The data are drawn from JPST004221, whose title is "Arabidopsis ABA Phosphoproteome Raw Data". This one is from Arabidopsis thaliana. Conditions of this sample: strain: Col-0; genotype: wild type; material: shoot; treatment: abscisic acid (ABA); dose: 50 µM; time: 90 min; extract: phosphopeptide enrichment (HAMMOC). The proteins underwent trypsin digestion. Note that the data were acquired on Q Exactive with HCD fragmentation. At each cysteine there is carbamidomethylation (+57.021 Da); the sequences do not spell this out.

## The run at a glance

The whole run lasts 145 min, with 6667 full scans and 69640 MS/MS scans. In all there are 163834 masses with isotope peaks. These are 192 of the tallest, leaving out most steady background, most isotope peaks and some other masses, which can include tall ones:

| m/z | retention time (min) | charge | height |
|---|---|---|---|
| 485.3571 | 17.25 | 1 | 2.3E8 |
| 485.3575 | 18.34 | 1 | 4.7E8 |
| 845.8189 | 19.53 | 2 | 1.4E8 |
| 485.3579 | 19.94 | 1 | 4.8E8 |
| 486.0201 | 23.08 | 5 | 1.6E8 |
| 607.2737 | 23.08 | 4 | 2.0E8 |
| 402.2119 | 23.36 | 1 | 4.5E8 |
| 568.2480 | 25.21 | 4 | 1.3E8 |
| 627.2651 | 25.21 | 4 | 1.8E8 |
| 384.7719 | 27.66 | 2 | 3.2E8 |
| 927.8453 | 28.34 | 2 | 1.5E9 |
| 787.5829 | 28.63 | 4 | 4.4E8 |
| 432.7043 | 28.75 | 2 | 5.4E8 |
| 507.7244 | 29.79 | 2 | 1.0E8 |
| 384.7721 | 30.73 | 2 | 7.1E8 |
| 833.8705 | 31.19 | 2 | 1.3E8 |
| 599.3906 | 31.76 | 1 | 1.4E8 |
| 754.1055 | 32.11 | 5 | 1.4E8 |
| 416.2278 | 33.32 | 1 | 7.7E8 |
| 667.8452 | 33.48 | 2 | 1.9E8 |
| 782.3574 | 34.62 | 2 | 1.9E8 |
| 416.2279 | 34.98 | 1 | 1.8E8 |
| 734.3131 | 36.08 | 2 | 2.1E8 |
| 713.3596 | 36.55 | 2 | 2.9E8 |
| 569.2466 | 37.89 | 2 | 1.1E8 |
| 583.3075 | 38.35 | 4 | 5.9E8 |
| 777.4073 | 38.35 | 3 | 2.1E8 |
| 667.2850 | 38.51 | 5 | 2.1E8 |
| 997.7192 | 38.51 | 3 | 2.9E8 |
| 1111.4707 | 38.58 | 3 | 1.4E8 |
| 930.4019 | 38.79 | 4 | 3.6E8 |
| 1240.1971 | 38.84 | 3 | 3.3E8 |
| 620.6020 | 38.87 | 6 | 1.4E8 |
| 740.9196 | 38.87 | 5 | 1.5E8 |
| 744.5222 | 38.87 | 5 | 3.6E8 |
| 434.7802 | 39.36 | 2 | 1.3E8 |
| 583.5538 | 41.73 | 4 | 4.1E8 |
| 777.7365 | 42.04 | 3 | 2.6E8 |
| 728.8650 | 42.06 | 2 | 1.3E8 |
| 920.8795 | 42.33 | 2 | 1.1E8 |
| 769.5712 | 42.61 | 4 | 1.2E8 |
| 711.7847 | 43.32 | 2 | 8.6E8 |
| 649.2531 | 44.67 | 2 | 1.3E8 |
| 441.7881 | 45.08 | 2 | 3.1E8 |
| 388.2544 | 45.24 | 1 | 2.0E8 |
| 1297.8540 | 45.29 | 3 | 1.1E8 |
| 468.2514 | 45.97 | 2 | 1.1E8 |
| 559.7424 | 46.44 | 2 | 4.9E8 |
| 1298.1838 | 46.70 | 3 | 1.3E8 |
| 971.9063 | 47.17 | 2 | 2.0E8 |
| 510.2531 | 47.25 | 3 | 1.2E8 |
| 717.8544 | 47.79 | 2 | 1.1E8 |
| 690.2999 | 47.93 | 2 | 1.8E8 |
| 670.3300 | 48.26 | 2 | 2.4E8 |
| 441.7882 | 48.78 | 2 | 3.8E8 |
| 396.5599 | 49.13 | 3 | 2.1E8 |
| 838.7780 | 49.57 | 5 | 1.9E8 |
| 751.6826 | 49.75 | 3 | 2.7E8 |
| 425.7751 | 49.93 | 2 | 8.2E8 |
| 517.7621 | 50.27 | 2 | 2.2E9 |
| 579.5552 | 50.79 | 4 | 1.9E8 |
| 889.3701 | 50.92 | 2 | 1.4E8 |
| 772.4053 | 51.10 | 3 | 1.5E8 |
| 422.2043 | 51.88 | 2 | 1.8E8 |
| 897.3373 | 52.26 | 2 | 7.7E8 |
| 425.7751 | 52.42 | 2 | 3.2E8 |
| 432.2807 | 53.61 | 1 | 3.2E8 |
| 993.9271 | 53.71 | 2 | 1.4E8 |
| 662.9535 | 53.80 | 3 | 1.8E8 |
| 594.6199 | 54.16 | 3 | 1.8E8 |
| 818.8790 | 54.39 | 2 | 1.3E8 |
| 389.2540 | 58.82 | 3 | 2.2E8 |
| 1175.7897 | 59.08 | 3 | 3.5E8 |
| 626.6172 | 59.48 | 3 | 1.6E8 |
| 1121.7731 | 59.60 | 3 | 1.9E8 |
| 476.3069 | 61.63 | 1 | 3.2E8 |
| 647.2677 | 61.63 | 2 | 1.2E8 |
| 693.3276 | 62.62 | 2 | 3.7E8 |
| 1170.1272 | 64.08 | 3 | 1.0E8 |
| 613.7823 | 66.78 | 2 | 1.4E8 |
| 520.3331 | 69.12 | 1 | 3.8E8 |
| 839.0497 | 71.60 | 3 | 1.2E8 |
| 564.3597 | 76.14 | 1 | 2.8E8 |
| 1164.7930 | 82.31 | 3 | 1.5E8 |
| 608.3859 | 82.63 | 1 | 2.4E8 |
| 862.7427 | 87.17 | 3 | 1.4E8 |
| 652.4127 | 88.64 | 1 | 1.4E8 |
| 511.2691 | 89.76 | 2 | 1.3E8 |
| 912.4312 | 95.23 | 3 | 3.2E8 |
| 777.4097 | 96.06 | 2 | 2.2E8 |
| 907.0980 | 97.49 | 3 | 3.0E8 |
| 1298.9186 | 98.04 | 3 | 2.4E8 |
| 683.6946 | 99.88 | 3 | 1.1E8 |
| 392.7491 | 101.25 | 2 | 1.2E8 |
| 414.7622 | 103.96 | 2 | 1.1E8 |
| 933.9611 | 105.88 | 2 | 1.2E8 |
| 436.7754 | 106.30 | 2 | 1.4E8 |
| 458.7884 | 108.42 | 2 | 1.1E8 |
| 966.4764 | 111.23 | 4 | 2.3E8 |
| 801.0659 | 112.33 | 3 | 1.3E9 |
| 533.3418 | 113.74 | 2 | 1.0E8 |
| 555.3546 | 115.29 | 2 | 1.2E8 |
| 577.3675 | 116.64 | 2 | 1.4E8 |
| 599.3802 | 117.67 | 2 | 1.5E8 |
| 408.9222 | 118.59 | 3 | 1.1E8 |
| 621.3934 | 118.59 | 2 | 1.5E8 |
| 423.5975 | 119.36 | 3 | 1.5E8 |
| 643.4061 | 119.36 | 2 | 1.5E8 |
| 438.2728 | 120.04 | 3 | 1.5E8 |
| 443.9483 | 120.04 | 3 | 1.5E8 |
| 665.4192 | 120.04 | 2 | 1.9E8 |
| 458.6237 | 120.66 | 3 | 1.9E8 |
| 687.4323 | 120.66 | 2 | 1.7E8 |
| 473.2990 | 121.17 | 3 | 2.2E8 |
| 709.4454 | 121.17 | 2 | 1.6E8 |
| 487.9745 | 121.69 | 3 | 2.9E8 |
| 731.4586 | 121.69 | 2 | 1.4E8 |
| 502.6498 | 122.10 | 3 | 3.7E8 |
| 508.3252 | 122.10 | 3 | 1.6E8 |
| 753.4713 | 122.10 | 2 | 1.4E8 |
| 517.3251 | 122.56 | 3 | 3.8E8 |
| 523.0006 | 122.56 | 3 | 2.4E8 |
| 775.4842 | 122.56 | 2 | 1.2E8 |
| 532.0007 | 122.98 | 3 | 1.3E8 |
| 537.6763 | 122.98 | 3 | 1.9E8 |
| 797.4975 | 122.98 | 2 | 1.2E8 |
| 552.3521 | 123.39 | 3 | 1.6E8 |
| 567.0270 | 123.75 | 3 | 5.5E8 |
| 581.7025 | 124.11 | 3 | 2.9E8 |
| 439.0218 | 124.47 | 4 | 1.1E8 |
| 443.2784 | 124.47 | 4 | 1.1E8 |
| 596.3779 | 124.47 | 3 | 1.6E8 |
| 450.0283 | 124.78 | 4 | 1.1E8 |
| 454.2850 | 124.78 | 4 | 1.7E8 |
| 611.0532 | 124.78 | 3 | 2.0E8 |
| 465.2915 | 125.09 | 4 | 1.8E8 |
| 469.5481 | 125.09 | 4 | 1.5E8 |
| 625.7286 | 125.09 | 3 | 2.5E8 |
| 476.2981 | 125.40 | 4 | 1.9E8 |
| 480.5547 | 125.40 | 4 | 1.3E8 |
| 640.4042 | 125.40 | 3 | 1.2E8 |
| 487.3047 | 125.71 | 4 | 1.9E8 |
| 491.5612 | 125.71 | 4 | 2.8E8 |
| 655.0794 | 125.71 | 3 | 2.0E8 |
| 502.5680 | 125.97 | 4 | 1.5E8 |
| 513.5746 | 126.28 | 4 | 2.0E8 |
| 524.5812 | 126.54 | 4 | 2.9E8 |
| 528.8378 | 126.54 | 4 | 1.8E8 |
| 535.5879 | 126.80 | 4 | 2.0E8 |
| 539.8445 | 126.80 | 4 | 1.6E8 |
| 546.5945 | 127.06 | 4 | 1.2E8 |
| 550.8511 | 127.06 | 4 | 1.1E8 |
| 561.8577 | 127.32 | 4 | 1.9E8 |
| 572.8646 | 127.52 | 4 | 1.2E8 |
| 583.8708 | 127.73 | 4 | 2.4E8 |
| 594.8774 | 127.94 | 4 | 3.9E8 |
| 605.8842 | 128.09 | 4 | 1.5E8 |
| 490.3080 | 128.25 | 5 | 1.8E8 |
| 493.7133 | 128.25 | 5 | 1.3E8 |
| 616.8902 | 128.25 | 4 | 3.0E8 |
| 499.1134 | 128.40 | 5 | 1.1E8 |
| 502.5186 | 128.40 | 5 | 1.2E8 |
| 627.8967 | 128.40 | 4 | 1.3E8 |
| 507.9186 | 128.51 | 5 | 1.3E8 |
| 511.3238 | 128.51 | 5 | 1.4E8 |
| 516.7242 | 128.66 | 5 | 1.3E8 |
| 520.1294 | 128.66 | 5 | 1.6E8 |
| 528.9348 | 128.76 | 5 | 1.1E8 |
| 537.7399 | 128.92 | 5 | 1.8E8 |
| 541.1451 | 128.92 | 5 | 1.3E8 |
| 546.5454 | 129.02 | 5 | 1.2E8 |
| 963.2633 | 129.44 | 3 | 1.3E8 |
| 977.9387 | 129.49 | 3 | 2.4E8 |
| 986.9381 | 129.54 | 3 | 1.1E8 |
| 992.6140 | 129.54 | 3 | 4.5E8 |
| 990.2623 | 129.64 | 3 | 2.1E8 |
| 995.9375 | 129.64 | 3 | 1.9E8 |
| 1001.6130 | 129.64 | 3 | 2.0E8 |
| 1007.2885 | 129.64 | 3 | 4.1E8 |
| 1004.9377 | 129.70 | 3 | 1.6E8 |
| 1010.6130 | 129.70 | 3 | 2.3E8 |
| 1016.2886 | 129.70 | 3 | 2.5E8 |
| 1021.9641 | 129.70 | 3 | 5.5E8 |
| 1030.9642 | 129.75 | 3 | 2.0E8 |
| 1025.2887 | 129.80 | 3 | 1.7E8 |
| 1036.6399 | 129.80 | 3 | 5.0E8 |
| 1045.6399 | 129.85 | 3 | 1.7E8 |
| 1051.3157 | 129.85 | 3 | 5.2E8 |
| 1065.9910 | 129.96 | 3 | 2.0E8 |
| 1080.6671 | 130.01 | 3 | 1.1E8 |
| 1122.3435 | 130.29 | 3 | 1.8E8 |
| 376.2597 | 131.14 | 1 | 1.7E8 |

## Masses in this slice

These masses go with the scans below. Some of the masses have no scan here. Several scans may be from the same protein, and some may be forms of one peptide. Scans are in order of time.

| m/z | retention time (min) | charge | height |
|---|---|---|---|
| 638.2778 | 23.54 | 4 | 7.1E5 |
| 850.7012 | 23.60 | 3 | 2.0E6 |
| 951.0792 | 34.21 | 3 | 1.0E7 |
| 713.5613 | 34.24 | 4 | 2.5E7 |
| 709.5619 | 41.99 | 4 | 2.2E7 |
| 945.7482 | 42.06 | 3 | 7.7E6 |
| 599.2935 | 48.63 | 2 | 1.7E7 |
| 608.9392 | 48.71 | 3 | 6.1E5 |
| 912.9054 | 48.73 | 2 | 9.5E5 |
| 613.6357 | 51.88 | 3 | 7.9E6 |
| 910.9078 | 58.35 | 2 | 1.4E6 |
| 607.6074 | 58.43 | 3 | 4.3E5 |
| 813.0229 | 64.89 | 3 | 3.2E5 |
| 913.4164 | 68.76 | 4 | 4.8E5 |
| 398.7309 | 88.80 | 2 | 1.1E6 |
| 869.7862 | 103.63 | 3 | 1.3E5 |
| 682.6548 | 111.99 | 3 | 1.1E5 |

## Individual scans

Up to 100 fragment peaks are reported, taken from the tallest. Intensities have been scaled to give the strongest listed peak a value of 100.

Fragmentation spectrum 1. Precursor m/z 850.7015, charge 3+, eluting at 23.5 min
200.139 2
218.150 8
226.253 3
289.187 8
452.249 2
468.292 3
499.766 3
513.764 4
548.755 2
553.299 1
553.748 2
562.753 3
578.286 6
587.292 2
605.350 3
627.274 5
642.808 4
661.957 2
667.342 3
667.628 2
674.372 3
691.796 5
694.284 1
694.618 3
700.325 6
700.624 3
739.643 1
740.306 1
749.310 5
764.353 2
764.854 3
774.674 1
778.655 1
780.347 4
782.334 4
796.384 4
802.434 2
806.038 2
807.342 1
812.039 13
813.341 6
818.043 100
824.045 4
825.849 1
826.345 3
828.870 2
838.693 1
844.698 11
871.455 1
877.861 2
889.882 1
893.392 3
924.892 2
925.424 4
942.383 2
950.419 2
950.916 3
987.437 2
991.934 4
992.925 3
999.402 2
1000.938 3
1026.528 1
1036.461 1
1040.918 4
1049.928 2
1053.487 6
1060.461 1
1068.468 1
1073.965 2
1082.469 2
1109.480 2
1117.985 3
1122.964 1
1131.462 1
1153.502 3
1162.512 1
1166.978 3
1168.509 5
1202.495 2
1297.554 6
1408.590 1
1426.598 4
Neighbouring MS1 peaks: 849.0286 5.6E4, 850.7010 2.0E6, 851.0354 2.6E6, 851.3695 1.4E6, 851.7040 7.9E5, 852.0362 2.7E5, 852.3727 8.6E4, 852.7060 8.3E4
Interpretation: LPTRHS[+79.9663]QSHEEDQEENTYAAK (98%)
Source protein: Putative serine protease-like protein (Q8RWB6)
Interpreted peaks:
  818.043 p-H3PO4³⁺
  844.698 p-H2O³⁺
  218.150 y2
  289.187 y3
  578.286 b10-H3PO4²⁺
  813.341 b13²⁺
  1297.554 y11
  1053.487 y9
  700.325 b12-H3PO4²⁺
  749.310 b12²⁺
  627.274 b10²⁺
  1168.509 y10
  691.796 b11²⁺
  513.764 b9-H3PO4²⁺
  642.808 b11-H3PO4²⁺
  1426.598 y12
  796.384 y7
  925.424 y8
  1040.918 b17-H2O²⁺
  782.334 y13²⁺
  1117.985 b19-H3PO4²⁺
  1153.502 b20-H3PO4²⁺
  992.925 y17-H3PO4²⁺
  674.372 b6-H3PO4
  605.350 b5
  950.916 b16-H3PO4²⁺ iso1
  1000.938 b17-H3PO4²⁺
  468.292 b4
  1166.978 b19²⁺
  667.342 y6
  893.392 b15-H3PO4²⁺
  764.854 b13-H3PO4²⁺ iso1
  826.345 y14²⁺ iso1
  562.753 b9²⁺
  877.861 b14²⁺
  1049.928 b17²⁺
  942.383 b15²⁺
  1082.469 b18-H3PO4²⁺
  828.870 b14-H3PO4²⁺
  999.402 b16²⁺
  1202.495 b20²⁺
  802.434 b7-H3PO4
  950.419 b16-H3PO4²⁺
  764.353 b13-H3PO4²⁺
  987.437 b8
  452.249 y4
  553.748 b9-H2O²⁺
  200.139 y2-H2O
  553.299 y5
  1131.462 b18²⁺
  825.849 y14²⁺
  740.306 b12-H2O²⁺
  1036.461 y9-NH3
  889.882 y15²⁺
  1026.528 b9-H3PO4
  1408.590 y12-H2O

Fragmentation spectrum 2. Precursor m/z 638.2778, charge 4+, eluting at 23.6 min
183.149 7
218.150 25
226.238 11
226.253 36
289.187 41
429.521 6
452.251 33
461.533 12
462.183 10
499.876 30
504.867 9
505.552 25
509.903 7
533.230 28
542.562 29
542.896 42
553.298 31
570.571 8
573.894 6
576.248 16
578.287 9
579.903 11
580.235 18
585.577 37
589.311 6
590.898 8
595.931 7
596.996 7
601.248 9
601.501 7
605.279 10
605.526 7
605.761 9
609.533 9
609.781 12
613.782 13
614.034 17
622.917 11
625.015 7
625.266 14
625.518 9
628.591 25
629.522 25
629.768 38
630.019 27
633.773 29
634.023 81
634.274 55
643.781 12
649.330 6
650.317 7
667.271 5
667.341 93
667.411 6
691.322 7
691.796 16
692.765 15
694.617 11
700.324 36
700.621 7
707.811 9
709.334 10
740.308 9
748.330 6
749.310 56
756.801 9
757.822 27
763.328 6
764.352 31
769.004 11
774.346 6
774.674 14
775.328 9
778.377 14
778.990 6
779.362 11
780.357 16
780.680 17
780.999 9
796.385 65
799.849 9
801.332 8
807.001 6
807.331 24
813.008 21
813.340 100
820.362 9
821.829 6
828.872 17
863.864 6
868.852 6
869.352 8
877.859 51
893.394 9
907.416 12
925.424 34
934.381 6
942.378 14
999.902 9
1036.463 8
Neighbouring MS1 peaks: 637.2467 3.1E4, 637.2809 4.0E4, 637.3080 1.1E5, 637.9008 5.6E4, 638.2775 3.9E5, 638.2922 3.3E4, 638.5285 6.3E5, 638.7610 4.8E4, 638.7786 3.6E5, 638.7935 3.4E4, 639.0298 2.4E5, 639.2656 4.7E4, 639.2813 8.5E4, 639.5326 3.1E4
The same neutral mass as scan 1, in a different charge state and at about the same time. Shared peaks include that scan's b15²⁺, y2, y3, y4, y5, y6, y7 and y8.
Interpretation: LPTRHS[+79.9663]QSHEEDQEENTYAAK (50%); or LPTRHSQS[+79.9663]HEEDQEENTYAAK (30%); or LPT[+79.9663]RHSQSHEEDQEENTYAAK (15%)
Too few site-determining ions to place the modification firmly.
Source protein: Putative serine protease-like protein (Q8RWB6)
Interpreted peaks for the first candidate:
  813.340 b13²⁺
  667.341 y6
  634.023 p-NH3⁴⁺
  796.385 y7
  749.310 b12²⁺
  634.274 p-NH3⁴⁺ iso1
  877.859 b14²⁺
  542.896 b13³⁺ iso1
  289.187 y3
  585.577 b14³⁺
  700.324 b12-H3PO4²⁺
  925.424 y8
  452.251 y4
  553.298 y5
  764.352 b13-H3PO4²⁺
  499.876 b12³⁺
  633.773 p-H2O⁴⁺
  542.562 b13³⁺
  628.591 b15³⁺
  218.150 y2
  813.008 y20³⁺
  828.872 b14-H3PO4²⁺
  614.034 p-H3PO4⁴⁺ iso1
  576.248 y10-NH3²⁺
  691.796 b11²⁺
  778.377 y7-H2O
  942.378 b15²⁺
  613.782 p-H3PO4⁴⁺
  461.533 b11³⁺
  907.416 y8-H2O
  779.362 y7-NH3
  740.308 b12-H2O²⁺
  893.394 b15-H3PO4²⁺
  578.287 b10-H3PO4²⁺
  1036.463 y9-NH3
  869.352 b14-NH3²⁺
  650.317 y6-NH3
  183.149 a2
  649.330 y6-H2O
  868.852 b14-H2O²⁺

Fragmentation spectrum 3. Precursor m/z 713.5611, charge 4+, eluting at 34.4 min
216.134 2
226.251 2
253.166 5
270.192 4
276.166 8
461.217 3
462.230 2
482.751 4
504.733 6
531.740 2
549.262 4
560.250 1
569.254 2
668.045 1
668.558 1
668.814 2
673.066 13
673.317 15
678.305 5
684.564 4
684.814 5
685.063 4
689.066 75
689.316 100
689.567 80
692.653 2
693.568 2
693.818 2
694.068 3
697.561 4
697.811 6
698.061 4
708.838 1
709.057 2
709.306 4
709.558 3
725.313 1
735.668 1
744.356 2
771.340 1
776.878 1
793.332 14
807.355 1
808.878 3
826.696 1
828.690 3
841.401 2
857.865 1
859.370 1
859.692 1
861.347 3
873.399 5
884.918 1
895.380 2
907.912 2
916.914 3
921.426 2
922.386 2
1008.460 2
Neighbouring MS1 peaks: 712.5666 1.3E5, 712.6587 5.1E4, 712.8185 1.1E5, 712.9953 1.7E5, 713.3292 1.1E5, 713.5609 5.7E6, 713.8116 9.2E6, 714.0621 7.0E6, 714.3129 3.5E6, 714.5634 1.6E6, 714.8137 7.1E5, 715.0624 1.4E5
Interpretation: IRPAGS[+79.9663]REDM[+15.9949]TFGAEESKDESGETR (99%)
Source protein: Protein ESSENTIAL FOR POTEXVIRUS ACCUMULATION 1 (EXA1, Q9FMM3)
Interpreted peaks:
  689.316 p-H3PO4⁴⁺ iso1
  689.567 p-H3PO4⁴⁺ iso2
  689.066 p-H3PO4⁴⁺
  793.332 y7
  276.166 y2
  504.733 y9²⁺
  697.811 y13²⁺
  873.399 b16-H3PO4²⁺
  678.305 y6
  253.166 b2-NH3
  549.262 y5
  270.192 b2
  697.561 p-CH4SO⁴⁺
  482.751 b9-H3PO4²⁺
  709.306 p-NH3⁴⁺
  808.878 b15-H3PO4²⁺
  461.217 y8²⁺
  916.914 b17-H3PO4²⁺
  709.558 p-NH3⁴⁺ iso1
  861.347 y23³⁺
  921.426 y8
  462.230 y4
  922.386 b16²⁺
  1008.460 y9
  709.057 p-H2O⁴⁺
  895.380 y16²⁺
  569.254 y10²⁺
  744.356 b14-H3PO4²⁺
  531.740 b9²⁺
  857.865 b15²⁺
  708.838 b13-H3PO4²⁺
  771.340 y14²⁺
  560.250 y10-H2O²⁺
  725.313 b19³⁺

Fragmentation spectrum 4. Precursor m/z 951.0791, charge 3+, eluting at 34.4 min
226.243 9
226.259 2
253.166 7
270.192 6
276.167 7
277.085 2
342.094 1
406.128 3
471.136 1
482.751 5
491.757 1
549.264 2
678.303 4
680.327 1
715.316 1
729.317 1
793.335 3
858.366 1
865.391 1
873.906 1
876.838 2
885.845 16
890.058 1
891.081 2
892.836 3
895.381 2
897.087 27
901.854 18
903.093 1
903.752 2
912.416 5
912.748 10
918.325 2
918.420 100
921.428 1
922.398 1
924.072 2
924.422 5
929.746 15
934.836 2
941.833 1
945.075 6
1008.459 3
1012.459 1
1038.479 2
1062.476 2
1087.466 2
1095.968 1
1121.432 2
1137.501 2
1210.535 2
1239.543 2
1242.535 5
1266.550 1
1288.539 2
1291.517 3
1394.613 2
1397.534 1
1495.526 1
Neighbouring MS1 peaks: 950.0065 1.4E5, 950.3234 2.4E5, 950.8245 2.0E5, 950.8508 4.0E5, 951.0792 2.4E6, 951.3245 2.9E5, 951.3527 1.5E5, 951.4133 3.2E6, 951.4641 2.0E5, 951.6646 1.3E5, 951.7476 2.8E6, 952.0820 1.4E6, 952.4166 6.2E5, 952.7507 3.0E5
The same neutral mass as scan 3, in a different charge state and at about the same time. The peaks in common include scan 3's b16²⁺, y2, y5, y6, y7, y8, y9 and y16²⁺.
Interpretation: IRPAGS[+79.9663]REDM[+15.9949]TFGAEESKDESGETR (90%)
Source protein: Protein ESSENTIAL FOR POTEXVIRUS ACCUMULATION 1 (EXA1, Q9FMM3)
Interpreted peaks:
  918.420 p-H3PO4³⁺
  929.746 p-CH4SO³⁺
  276.167 y2
  253.166 b2-NH3
  945.075 p-H2O³⁺
  270.192 b2
  1242.535 y23-H3PO4²⁺
  482.751 b9-H3PO4²⁺
  678.303 y6
  1008.459 y9
  793.335 y7
  1291.517 y23²⁺
  1394.613 y13
  1137.501 y10
  1239.543 b23-H3PO4²⁺
  549.264 y5
  1062.476 b9
  895.381 y16²⁺
  1288.539 b23²⁺
  1038.479 b19-H3PO4²⁺
  1087.466 b19²⁺
  921.428 y8
  729.317 b12²⁺
  922.398 b16²⁺
  680.327 b12-H3PO4²⁺
  1266.550 y11

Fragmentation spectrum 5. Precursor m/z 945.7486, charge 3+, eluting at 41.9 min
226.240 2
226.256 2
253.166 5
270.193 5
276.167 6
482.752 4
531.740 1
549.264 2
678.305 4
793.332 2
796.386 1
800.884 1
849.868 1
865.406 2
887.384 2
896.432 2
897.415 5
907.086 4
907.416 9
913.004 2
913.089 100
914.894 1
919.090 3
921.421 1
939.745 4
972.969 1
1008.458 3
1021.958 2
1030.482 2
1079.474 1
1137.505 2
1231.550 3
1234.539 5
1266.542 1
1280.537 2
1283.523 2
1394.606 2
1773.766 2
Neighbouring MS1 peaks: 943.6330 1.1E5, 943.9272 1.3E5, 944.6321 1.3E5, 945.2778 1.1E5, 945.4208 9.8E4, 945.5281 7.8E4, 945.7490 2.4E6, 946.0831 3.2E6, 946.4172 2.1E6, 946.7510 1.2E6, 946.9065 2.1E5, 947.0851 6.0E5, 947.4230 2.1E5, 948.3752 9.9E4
Against scan 3, this peptide measures about 15.99 Da lighter. Recurring here: scan 3's b2, b9²⁺, y2, y5, y6, y7, y8 and y9. Shifted by that mass, divided by the ion's charge: that scan's b15²⁺ to 849.868, y16²⁺ to 887.384.
Interpretation: IRPAGS[+79.9663]REDMTFGAEESKDESGETR (90%)
Source protein: Protein ESSENTIAL FOR POTEXVIRUS ACCUMULATION 1 (EXA1, Q9FMM3)
Interpreted peaks:
  913.089 p-H3PO4³⁺
  276.167 y2
  253.166 b2-NH3
  1234.539 y23-H3PO4²⁺
  270.193 b2
  482.752 b9-H3PO4²⁺
  678.305 y6
  939.745 p-H2O³⁺
  1231.550 b23-H3PO4²⁺
  1008.458 y9
  793.332 y7
  1280.537 b23²⁺
  1283.523 y23²⁺
  1030.482 b19-H3PO4²⁺
  549.264 y5
  1137.505 y10
  1394.606 y13
  1773.766 y16
  865.406 b16-H3PO4²⁺
  1021.958 b18²⁺
  887.384 y16²⁺
  1266.542 y11
  800.884 b15-H3PO4²⁺
  921.421 y8
  1079.474 b19²⁺
  531.740 b9²⁺
  972.969 b18-H3PO4²⁺
  849.868 b15²⁺

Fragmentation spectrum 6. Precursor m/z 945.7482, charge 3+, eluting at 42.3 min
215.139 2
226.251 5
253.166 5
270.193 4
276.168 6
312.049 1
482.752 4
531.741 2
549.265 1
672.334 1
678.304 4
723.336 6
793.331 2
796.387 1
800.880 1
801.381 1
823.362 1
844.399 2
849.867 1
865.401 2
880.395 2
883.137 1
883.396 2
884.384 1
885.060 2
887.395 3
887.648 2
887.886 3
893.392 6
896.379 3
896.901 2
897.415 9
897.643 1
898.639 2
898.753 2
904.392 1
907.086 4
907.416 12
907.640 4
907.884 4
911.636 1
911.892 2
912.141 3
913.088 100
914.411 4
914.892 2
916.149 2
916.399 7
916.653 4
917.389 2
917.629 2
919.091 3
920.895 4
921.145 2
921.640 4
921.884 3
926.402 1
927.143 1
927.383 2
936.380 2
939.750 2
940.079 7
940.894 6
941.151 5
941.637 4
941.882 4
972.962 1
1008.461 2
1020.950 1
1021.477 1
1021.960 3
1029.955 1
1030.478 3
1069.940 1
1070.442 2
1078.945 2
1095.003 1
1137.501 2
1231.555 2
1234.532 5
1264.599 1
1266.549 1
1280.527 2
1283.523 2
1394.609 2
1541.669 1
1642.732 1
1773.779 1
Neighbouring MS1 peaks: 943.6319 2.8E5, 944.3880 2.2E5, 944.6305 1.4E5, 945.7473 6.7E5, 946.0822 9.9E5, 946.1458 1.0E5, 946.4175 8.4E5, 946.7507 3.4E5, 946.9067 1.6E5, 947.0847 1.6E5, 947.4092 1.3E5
Same precursor as scan 5 and at about the same time. Recurring here: scan 5's y7, y9, y10, y11, y13, y16, y16²⁺ and y23²⁺.
Interpretation: IRPAGS[+79.9663]REDMTFGAEESKDESGETR (99%)
Source protein: Protein ESSENTIAL FOR POTEXVIRUS ACCUMULATION 1 (EXA1, Q9FMM3)
Interpreted peaks:
  913.088 p-H3PO4³⁺
  940.079 p-NH3³⁺
  276.168 y2
  1234.532 y23-H3PO4²⁺
  253.166 b2-NH3
  270.193 b2
  482.752 b9-H3PO4²⁺
  678.304 y6
  1030.478 b19-H3PO4²⁺
  1021.960 b18²⁺
  887.395 y16²⁺
  1283.523 y23²⁺
  793.331 y7
  1137.501 y10
  1231.555 b23-H3PO4²⁺
  939.750 p-H2O³⁺
  1280.527 b23²⁺
  1008.461 y9
  865.401 b16-H3PO4²⁺
  936.380 y17-NH3²⁺
  1394.609 y13
  1078.945 y19-NH3²⁺
  531.741 b9²⁺
  549.265 y5
  1266.549 y11
  972.962 b18-H3PO4²⁺
  801.381 b7-NH3
  1095.003 b20-H3PO4²⁺
  672.334 b12-H3PO4²⁺
  904.392 y8-NH3
  1773.779 y16
  849.867 b15²⁺
  1642.732 y15
  800.880 b15-H3PO4²⁺
  1541.669 y14

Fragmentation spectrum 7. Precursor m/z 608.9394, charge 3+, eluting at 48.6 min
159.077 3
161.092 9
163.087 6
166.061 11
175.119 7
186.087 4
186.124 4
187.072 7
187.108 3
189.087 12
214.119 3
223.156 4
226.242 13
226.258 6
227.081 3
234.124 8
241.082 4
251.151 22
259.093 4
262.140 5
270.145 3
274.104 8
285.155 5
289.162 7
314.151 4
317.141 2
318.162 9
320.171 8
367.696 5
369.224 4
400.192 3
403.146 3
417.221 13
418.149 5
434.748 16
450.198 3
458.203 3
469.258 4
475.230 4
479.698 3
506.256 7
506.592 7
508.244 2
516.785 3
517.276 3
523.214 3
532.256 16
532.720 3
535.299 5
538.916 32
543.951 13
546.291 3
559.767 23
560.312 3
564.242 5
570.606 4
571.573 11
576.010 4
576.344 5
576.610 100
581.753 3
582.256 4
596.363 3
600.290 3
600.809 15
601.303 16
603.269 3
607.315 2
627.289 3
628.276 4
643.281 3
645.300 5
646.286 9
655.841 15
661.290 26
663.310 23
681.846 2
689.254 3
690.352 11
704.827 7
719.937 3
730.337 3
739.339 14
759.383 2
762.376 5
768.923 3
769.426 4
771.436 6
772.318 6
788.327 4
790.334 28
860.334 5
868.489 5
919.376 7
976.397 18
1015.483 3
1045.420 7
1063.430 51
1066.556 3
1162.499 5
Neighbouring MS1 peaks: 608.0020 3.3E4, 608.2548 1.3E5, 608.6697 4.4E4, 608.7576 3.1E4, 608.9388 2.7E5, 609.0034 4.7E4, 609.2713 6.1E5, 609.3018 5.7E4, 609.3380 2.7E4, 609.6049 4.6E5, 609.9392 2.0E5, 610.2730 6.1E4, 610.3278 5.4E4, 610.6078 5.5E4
Interpretation: STW[+3.9949]ANVVSGEEEDQNR (85%)
Source protein: Putative serine protease-like protein (Q8RWB6)
Interpreted peaks:
  1063.430 y9
  790.334 y6
  661.290 y5
  663.310 b6
  976.397 y8
  417.221 y3
  189.087 b2
  646.286 b6-NH3
  161.092 a2
  274.104 internal-SGE
  289.162 y2
  919.376 y7
  1045.420 y9-H2O
  175.119 y1
  772.318 y6-H2O
  645.300 b6-H2O
  564.242 b5
  285.155 internal-ANV
  1162.499 y10
  762.376 b7
  475.230 internal-W[+3.9949]ANV
  582.256 y10²⁺ iso1
  581.753 y10²⁺
  450.198 b4
  479.698 y8-H2O²⁺
  643.281 y5-H2O
  400.192 y3-NH3
  523.214 y9-H2O²⁺
  403.146 internal-SGEE
  603.269 p-NH3³⁺

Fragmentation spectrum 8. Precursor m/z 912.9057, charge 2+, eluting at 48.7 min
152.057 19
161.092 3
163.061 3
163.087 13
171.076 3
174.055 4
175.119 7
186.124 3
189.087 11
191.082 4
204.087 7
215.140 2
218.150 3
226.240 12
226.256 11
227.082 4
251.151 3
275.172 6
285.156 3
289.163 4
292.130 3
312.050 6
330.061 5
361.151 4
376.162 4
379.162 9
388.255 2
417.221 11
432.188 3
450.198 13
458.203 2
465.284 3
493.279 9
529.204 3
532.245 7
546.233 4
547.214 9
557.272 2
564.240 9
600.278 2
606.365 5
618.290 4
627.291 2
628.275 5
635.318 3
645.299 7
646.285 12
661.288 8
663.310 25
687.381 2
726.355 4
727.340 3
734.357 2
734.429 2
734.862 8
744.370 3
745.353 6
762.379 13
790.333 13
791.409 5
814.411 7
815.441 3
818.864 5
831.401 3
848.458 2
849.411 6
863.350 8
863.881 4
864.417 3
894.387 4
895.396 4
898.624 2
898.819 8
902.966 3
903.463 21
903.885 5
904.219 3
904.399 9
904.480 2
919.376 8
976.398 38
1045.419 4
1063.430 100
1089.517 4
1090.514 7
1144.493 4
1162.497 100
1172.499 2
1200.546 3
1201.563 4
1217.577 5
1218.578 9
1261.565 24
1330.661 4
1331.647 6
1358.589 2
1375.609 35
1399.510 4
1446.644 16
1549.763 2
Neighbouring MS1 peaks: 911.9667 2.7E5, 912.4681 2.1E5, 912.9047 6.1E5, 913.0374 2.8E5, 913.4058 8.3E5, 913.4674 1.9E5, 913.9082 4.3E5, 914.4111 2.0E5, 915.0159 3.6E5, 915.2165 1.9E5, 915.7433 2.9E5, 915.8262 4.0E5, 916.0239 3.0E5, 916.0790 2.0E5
Same neutral mass as scan 7, in a different charge state and at about the same time. Shared peaks include scan 7's y2, y3, y5, y6, y7, y8, y9 and y10.
Interpretation: STW[+3.9949]ANVVSGEEEDQNR (90%)
Source protein: Putative serine protease-like protein (Q8RWB6)
Interpreted peaks:
  1162.497 y10
  1063.430 y9
  976.398 y8
  1375.609 y12
  663.310 b6
  1261.565 y11
  1446.644 y13
  450.198 b4
  762.379 b7
  790.333 y6
  646.285 b6-NH3
  417.221 y3
  189.087 b2
  904.399 p-NH3²⁺
  379.162 b3
  564.240 b5
  547.214 b5-NH3
  919.376 y7
  661.288 y5
  645.299 b6-H2O
  175.119 y1
  532.245 y4
  849.411 b8
  745.353 b7-NH3
  818.864 y14²⁺
  1144.493 y10-H2O
  361.151 b3-H2O
  546.233 b5-H2O
  1045.419 y9-H2O
  376.162 internal-W[+3.9949]AN
  289.163 y2
  432.188 b4-H2O
  744.370 b7-H2O
  161.092 a2
  635.318 a6
  285.156 internal-ANV
  831.401 b8-H2O
  292.130 internal-TW[+3.9949]
  171.076 b2-H2O
  1358.589 y12-NH3

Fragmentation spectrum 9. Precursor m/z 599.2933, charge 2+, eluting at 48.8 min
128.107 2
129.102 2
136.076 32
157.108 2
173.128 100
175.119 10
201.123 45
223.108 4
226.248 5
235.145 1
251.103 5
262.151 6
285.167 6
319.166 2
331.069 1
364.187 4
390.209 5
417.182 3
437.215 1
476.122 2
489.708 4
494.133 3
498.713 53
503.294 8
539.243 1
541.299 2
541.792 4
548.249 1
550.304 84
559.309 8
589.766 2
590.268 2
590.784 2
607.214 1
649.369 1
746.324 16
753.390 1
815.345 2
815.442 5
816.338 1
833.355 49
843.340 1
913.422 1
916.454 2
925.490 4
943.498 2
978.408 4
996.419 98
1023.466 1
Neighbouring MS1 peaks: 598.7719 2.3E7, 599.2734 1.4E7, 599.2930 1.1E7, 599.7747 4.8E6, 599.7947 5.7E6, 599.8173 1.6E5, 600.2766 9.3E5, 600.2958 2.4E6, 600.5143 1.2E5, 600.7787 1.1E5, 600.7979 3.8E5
Interpretation: RQPS[+79.9663]LVFDR (99%)
Source protein: Protein ESSENTIAL FOR POTEXVIRUS ACCUMULATION 1 (EXA1, Q9FMM3)
Interpreted peaks:
  550.304 p-H3PO4²⁺
  175.119 y1
  285.167 b2
  815.442 y7-H3PO4
  925.490 b8-H3PO4
  590.784 p-NH3²⁺
  157.108 y1-H2O
  943.498 y8-H3PO4
  913.422 y7
  1023.466 b8
  437.215 y3
  649.369 y5

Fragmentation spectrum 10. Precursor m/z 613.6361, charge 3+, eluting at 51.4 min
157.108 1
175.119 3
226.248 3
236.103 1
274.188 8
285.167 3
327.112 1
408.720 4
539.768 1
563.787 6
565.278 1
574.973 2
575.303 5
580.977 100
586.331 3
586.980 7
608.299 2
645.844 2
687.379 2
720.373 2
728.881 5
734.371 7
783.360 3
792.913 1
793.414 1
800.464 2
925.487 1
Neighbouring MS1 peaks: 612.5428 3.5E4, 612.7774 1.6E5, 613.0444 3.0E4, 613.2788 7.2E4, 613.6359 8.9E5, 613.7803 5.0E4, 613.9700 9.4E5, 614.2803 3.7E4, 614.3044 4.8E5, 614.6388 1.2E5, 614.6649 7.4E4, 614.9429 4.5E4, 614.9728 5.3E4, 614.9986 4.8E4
Interpretation: RQPS[+79.9663]LVFDREQEVR (99%)
Source protein: Protein ESSENTIAL FOR POTEXVIRUS ACCUMULATION 1 (EXA1, Q9FMM3)
Interpreted peaks:
  580.977 p-H3PO4³⁺
  274.188 y2
  734.371 b12-H3PO4²⁺
  728.881 y12-H3PO4²⁺
  408.720 y6²⁺
  285.167 b2
  175.119 y1
  783.360 b12²⁺
  645.844 y10²⁺
  793.414 y13-H3PO4²⁺ iso1
  157.108 y1-H2O
  539.768 y8²⁺
  792.913 y13-H3PO4²⁺
  925.487 b8-H3PO4

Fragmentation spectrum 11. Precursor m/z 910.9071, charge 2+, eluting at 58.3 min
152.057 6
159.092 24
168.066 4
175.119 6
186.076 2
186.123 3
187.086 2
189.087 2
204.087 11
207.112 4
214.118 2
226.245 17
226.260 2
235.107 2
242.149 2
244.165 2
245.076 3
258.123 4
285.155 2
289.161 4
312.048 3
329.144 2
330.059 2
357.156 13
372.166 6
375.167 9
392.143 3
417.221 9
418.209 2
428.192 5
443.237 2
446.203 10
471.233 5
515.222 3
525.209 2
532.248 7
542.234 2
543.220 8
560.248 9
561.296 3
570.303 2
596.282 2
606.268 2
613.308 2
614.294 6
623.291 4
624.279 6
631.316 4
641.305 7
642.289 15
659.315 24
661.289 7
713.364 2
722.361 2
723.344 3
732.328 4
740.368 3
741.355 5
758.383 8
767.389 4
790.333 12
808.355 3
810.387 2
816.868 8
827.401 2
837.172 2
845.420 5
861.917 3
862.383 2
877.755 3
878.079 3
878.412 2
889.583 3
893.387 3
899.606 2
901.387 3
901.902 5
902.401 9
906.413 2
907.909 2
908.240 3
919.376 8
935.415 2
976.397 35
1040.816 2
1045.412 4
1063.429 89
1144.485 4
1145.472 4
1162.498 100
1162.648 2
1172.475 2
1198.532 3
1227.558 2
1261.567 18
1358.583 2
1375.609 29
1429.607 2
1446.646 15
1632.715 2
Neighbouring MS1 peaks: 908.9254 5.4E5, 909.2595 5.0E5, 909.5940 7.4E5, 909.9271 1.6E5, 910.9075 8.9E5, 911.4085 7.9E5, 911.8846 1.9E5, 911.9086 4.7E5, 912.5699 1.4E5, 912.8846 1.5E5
Relative to scan 7, the neutral mass is about 4.00 Da lighter. The peaks in common include that scan's y2, y3, y5, y6, y7, y8, y9 and y10. Shifted by that mass: scan 7's b4 to 446.203, b5 to 560.248, b6 to 659.315, b7 to 758.383.
Interpretation: STWANVVSGEEEDQNR (99%)
Source protein: Putative serine protease-like protein (Q8RWB6)
Interpreted peaks:
  1162.498 y10
  1063.429 y9
  976.397 y8
  1375.609 y12
  159.092 Imm-W
  659.315 b6
  1261.567 y11
  642.289 b6-NH3
  1446.646 y13
  357.156 b3-H2O
  790.333 y6
  446.203 b4
  375.167 b3
  560.248 b5
  417.221 y3
  902.401 p-NH3²⁺
  758.383 b7
  543.220 b5-NH3
  919.376 y7
  816.868 y14²⁺
  641.305 b6-H2O
  661.289 y5
  532.248 y4
  175.119 y1
  372.166 internal-WAN
  901.902 p-H2O²⁺
  471.233 internal-WANV
  741.355 b7-NH3
  845.420 b8
  428.192 b4-H2O
  1144.485 y10-H2O
  258.123 internal-WA
  289.161 y2
  631.316 a6
  1045.412 y9-H2O
  1145.472 y10-NH3
  245.076 internal-ED
  740.368 b7-H2O
  808.355 y14-NH3²⁺
  515.222 y4-NH3
  186.123 internal-NV-CO
  285.155 internal-ANV
  542.234 b5-H2O
  1358.583 y12-NH3
  189.087 b2
  214.118 internal-NV
  418.209 a4
  1429.607 y13-NH3
  827.401 b8-H2O
  1632.715 y14

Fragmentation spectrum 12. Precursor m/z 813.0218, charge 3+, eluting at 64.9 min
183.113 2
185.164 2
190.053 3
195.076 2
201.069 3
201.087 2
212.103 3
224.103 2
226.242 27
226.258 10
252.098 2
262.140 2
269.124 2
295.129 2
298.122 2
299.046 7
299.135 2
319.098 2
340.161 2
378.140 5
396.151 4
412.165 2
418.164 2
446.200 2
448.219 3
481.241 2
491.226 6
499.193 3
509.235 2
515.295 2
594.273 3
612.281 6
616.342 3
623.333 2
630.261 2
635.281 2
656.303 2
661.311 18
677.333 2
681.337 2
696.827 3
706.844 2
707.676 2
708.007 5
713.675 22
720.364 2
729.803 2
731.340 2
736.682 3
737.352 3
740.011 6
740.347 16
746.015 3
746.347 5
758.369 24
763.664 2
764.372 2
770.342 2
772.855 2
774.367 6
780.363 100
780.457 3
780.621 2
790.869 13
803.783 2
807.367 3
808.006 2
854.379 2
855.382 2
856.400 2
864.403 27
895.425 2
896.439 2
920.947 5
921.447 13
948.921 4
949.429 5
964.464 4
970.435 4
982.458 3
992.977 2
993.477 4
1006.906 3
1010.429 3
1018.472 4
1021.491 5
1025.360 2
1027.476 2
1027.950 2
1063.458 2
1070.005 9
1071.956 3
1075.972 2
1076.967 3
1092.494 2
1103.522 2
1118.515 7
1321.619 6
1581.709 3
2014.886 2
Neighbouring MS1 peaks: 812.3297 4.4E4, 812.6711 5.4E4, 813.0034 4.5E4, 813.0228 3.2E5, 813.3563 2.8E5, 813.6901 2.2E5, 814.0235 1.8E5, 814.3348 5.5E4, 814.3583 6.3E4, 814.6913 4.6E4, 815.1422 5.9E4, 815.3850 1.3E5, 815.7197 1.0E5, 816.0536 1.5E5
Interpretation: MS[+79.9663]PGGSIFTSAPNQSHPPGSASDK (99%)
Source protein: Protein ESSENTIAL FOR POTEXVIRUS ACCUMULATION 1 (EXA1, Q9FMM3)
Interpreted peaks:
  780.363 p-H3PO4³⁺
  864.403 y17²⁺
  758.369 y8
  713.675 y22³⁺
  661.311 y7
  740.347 y15²⁺
  790.869 y16²⁺
  1070.005 y22²⁺
  299.046 b2
  1321.619 y13
  612.281 b7-H3PO4
  1021.491 y21²⁺
  920.947 y18²⁺
  964.464 y19²⁺
  993.477 y20²⁺ iso1
  1018.472 b11-H3PO4
  696.827 y14²⁺
  448.219 y9²⁺
  982.458 y10
  212.103 internal-PN
  201.069 b2-H3PO4
  499.193 b6-H3PO4
  1581.709 b16-H3PO4
  299.135 internal-PGGS
  412.165 b5-H3PO4
  992.977 y20²⁺
  895.425 y9
  262.140 y2
  298.122 b3-H3PO4
  731.340 y15-H2O²⁺
  1092.494 y11-H2O
  340.161 internal-PNQ

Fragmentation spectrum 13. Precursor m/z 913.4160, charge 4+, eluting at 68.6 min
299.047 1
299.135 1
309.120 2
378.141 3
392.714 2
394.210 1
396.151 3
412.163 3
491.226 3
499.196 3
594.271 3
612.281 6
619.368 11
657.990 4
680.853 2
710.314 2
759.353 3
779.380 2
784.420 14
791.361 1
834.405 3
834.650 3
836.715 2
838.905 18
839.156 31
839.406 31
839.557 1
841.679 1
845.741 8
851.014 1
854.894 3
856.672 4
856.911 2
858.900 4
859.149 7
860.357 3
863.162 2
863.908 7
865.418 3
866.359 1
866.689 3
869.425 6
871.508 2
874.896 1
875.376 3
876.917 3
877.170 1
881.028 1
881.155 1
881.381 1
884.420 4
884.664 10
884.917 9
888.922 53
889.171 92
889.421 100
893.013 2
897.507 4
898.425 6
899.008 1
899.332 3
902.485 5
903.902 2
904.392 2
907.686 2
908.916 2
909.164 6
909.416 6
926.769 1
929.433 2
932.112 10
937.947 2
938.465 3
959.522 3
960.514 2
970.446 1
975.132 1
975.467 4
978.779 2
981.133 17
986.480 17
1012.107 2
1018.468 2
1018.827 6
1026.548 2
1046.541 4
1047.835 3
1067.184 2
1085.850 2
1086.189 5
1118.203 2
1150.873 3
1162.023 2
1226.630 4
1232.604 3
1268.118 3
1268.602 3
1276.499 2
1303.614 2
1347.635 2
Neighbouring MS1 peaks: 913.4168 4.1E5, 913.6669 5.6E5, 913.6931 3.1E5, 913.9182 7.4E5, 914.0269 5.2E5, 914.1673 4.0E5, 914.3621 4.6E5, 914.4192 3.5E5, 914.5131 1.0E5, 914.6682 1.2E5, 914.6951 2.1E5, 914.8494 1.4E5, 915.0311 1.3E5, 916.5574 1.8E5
Compared with scan 12, the neutral mass is about 1213.59 Da heavier. The peaks in common include that scan's b2. Moved by the same mass, divided by the ion's charge: scan 12's y14²⁺ to 1303.614 (y26²⁺ here), y22³⁺ to 1118.203 (y34³⁺ here).
Interpretation: MS[+79.9663]PGGSIFTSAPNQSHPPGSASDKGESGPGEPPHLR (85%); or MSPGGS[+79.9663]IFTSAPNQSHPPGSASDKGESGPGEPPHLR (5%)
Too few site-determining ions to place the modification firmly.
Source protein: Protein ESSENTIAL FOR POTEXVIRUS ACCUMULATION 1 (EXA1, Q9FMM3)
Interpreted peaks for the first candidate:
  889.421 y18²⁺
  889.171 p-H3PO4⁴⁺ iso1
  888.922 p-H3PO4⁴⁺
  839.156 y34⁴⁺ iso1
  839.406 y34⁴⁺ iso2
  838.905 y34⁴⁺
  981.133 y29³⁺
  986.480 y20²⁺
  619.368 y5
  932.112 y28³⁺
  845.741 y25³⁺
  909.416 p-NH3⁴⁺ iso1
  898.425 y27³⁺
  612.281 b7-H3PO4
  1018.827 y30³⁺
  909.164 p-NH3⁴⁺
  869.425 y26³⁺
  1086.189 y33³⁺ iso1
  902.485 y8
  657.990 y20³⁺
  1046.541 y10
  759.353 b8-H3PO4
  1047.835 y31³⁺
  1232.604 y12
  499.196 b6-H3PO4
  412.163 b5-H3PO4
  908.916 p-H2O⁴⁺
  1085.850 y33³⁺
  937.947 y19²⁺
  680.853 y13²⁺
  1118.203 y34³⁺
  1018.468 b11-H3PO4
  929.433 y19-NH3²⁺
  1303.614 y26²⁺
  791.361 b16-H3PO4²⁺
  299.047 b2
  299.135 internal-PGGS
  394.210 y7-H2O²⁺

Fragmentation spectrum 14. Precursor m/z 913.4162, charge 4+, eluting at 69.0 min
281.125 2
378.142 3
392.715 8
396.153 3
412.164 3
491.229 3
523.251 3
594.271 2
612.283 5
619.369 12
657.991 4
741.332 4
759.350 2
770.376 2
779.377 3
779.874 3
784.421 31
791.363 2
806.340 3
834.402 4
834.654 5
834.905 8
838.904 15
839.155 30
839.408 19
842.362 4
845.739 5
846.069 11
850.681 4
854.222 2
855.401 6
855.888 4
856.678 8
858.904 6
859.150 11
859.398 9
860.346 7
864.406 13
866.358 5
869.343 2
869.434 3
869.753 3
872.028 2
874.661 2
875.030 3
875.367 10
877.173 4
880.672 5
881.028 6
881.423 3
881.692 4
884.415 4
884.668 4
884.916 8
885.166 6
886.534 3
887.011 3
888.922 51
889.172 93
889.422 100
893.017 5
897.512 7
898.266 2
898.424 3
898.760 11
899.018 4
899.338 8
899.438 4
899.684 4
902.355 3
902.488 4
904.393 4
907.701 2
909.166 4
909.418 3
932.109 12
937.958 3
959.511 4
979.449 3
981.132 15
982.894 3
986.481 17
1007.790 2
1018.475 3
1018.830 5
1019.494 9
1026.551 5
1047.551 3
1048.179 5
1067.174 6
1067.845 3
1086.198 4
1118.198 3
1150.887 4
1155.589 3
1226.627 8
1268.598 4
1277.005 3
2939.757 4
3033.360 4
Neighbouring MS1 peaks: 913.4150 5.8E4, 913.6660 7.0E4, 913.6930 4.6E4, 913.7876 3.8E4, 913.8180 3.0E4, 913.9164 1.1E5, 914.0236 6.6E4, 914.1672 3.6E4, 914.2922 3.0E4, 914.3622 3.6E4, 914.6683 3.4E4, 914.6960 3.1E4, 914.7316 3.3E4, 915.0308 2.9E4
Same precursor as scan 13 and at about the same time. Shared peaks include scan 13's y20³⁺, y25³⁺, y27³⁺, y28³⁺, y29³⁺, y30³⁺, y34³⁺ and y34⁴⁺.
Interpretation: MS[+79.9663]PGGSIFTSAPNQSHPPGSASDKGESGPGEPPHLR (55%); or MSPGGS[+79.9663]IFTSAPNQSHPPGSASDKGESGPGEPPHLR (15%); or MSPGGSIFTS[+79.9663]APNQSHPPGSASDKGESGPGEPPHLR (10%); or MSPGGSIFTSAPNQS[+79.9663]HPPGSASDKGESGPGEPPHLR (5%)
Too few site-determining ions to place the modification firmly.
Source protein: Protein ESSENTIAL FOR POTEXVIRUS ACCUMULATION 1 (EXA1, Q9FMM3)
Interpreted peaks for the first candidate:
  889.422 y18²⁺
  889.172 p-H3PO4⁴⁺ iso1
  888.922 p-H3PO4⁴⁺
  839.155 y34⁴⁺ iso1
  839.408 y34⁴⁺ iso2
  986.481 y20²⁺
  838.904 y34⁴⁺
  981.132 y29³⁺
  932.109 y28³⁺
  619.369 y5
  846.069 y25³⁺ iso1
  612.283 b7-H3PO4
  1018.830 y30³⁺
  845.739 y25³⁺
  657.991 y20³⁺
  909.166 p-NH3⁴⁺
  959.511 y9
  902.488 y8
  909.418 p-NH3⁴⁺ iso1
  898.424 y27³⁺
  412.164 b5-H3PO4
  937.958 y19²⁺
  1018.475 b11-H3PO4
  1118.198 y34³⁺
  759.350 b8-H3PO4
  791.363 b16-H3PO4²⁺

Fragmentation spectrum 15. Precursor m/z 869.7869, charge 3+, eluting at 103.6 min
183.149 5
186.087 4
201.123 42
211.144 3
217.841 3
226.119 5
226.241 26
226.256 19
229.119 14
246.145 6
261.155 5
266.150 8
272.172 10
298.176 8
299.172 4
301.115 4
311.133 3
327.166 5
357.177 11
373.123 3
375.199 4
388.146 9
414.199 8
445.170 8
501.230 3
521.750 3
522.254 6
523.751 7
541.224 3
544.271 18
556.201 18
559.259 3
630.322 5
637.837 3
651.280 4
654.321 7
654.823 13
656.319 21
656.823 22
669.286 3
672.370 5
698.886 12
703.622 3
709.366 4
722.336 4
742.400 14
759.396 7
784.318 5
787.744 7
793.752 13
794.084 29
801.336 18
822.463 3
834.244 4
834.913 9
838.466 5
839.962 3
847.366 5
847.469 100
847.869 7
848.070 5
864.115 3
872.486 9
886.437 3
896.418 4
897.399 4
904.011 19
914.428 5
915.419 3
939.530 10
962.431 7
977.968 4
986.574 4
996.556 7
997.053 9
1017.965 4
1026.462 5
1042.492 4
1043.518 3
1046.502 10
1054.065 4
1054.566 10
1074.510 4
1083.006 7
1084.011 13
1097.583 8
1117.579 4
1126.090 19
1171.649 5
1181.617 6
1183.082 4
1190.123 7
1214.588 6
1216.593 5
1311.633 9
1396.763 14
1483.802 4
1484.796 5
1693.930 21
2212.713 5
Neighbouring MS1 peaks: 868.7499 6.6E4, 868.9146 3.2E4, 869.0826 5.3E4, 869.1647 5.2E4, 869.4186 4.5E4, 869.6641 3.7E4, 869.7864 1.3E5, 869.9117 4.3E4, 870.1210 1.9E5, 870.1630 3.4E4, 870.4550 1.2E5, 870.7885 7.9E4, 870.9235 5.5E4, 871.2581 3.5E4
Interpretation: DIQGSDNAIPLSPQWLLSKPGENK (99%)
Source protein: Protein ESSENTIAL FOR POTEXVIRUS ACCUMULATION 1 (EXA1, Q9FMM3)
Interpreted peaks:
  847.469 y15²⁺
  201.123 a2
  794.084 y22³⁺ iso1
  1693.930 y15
  904.011 y16²⁺
  1126.090 y21²⁺
  801.336 b8
  544.271 y5
  229.119 b2
  742.400 y13²⁺
  1396.763 y12
  793.752 y22³⁺
  698.886 y12²⁺
  357.177 b3
  939.530 y17²⁺
  997.053 y18²⁺ iso1
  388.146 internal-QGSD
  872.486 y8
  298.176 internal-PLS
  1097.583 y20²⁺
  414.199 b4
  1190.123 y22²⁺
  759.396 y7
  996.556 y18²⁺
  1181.617 y22-NH3²⁺
  1171.649 y10
  183.149 internal-IP-CO
  784.318 b8-NH3
  261.155 y2
  226.119 internal-PQ
  914.428 b9
  1484.796 y13 iso1
  838.466 y15-H2O²⁺
  672.370 y6
  897.399 b9-NH3
  299.172 internal-IQG
  1483.802 y13
  896.418 b9-H2O
  709.366 internal-PLSPQW
  301.115 internal-DNA
  186.087 internal-QG
  1054.065 y19²⁺
  1117.579 y21-NH3²⁺
  211.144 internal-IP
  864.115 p-NH3³⁺
  501.230 b5

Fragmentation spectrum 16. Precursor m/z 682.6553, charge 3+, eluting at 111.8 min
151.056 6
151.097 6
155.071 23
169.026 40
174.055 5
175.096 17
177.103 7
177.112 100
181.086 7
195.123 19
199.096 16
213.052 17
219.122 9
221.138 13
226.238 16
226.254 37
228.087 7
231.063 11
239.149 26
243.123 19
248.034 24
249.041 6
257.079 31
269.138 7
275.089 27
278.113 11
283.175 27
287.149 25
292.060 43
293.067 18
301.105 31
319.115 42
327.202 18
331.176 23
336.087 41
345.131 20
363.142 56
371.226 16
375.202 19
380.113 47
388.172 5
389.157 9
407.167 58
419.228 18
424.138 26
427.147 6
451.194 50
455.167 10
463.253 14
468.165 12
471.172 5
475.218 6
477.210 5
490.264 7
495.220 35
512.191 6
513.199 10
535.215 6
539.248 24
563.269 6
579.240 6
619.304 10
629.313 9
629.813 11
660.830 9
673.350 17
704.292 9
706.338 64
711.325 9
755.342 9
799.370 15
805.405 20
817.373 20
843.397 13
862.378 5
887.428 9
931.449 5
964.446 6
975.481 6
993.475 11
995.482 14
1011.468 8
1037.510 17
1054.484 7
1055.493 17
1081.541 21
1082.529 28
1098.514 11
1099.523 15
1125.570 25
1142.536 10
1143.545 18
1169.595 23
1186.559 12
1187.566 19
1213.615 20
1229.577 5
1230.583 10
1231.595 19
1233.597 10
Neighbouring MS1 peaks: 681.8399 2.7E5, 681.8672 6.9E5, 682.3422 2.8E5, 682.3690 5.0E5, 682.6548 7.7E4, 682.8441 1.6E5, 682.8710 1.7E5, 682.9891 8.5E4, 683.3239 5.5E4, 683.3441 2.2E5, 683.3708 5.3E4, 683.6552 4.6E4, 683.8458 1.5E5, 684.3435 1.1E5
Interpretation: ADM[+15.9949]AEGLLFSW[+3.9949]VSEEVSR (40%)
Source protein: Putative serine protease-like protein (Q8RWB6), if the peptide is right
Interpreted peaks:
  706.338 y6
  817.373 b8
  805.405 y7
  799.370 b8-H2O
  995.482 y8
  619.304 y5
  704.292 b7
  490.264 y4
  964.446 b9
  1229.577 y10

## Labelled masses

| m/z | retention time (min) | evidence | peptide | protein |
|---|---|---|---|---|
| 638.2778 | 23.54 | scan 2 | LPTRHS[+79.9663]QSHEEDQEENTYAAK (site uncertain) | Putative serine protease-like protein (Q8RWB6) |
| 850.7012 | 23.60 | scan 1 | LPTRHS[+79.9663]QSHEEDQEENTYAAK | Putative serine protease-like protein (Q8RWB6) |
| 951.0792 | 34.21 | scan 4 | IRPAGS[+79.9663]REDM[+15.9949]TFGAEESKDESGETR | EXA1 |
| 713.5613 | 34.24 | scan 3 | IRPAGS[+79.9663]REDM[+15.9949]TFGAEESKDESGETR | EXA1 |
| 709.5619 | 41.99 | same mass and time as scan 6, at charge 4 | IRPAGS[+79.9663]REDMTFGAEESKDESGETR | EXA1 |
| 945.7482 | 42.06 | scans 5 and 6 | IRPAGS[+79.9663]REDMTFGAEESKDESGETR | EXA1 |
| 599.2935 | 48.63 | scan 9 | RQPS[+79.9663]LVFDR | EXA1 |
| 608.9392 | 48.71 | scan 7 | STW[+3.9949]ANVVSGEEEDQNR | Putative serine protease-like protein (Q8RWB6) |
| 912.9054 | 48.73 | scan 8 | STW[+3.9949]ANVVSGEEEDQNR | Putative serine protease-like protein (Q8RWB6) |
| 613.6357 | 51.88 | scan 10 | RQPS[+79.9663]LVFDREQEVR | EXA1 |
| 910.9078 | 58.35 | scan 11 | STWANVVSGEEEDQNR | Putative serine protease-like protein (Q8RWB6) |
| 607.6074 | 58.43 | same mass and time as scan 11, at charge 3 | STWANVVSGEEEDQNR | Putative serine protease-like protein (Q8RWB6) |
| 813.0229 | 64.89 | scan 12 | MS[+79.9663]PGGSIFTSAPNQSHPPGSASDK | EXA1 |
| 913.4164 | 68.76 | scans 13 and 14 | MS[+79.9663]PGGSIFTSAPNQSHPPGSASDKGESGPGEPPHLR (site uncertain) | EXA1 |
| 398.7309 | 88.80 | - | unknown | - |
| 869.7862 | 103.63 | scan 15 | DIQGSDNAIPLSPQWLLSKPGENK | EXA1 |
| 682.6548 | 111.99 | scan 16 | ADM[+15.9949]AEGLLFSW[+3.9949]VSEEVSR (only a guess) | Putative serine protease-like protein (Q8RWB6), if the peptide is right |

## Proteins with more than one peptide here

- Scans 1, 2, 7, 8 and 11: 2 peptides of Putative serine protease-like protein (Q8RWB6). These scans cover residues 38-53 and 77-97 of its 434 residues. Scan 16 may belong here too.
- Scans 3, 4, 5, 6, 9, 10, 12, 13, 14 and 15: 6 peptides of Protein ESSENTIAL FOR POTEXVIRUS ACCUMULATION 1 (EXA1, Q9FMM3). These scans cover residues 28-51, 262-297, 385-409 and 524-537 of its 1714 residues.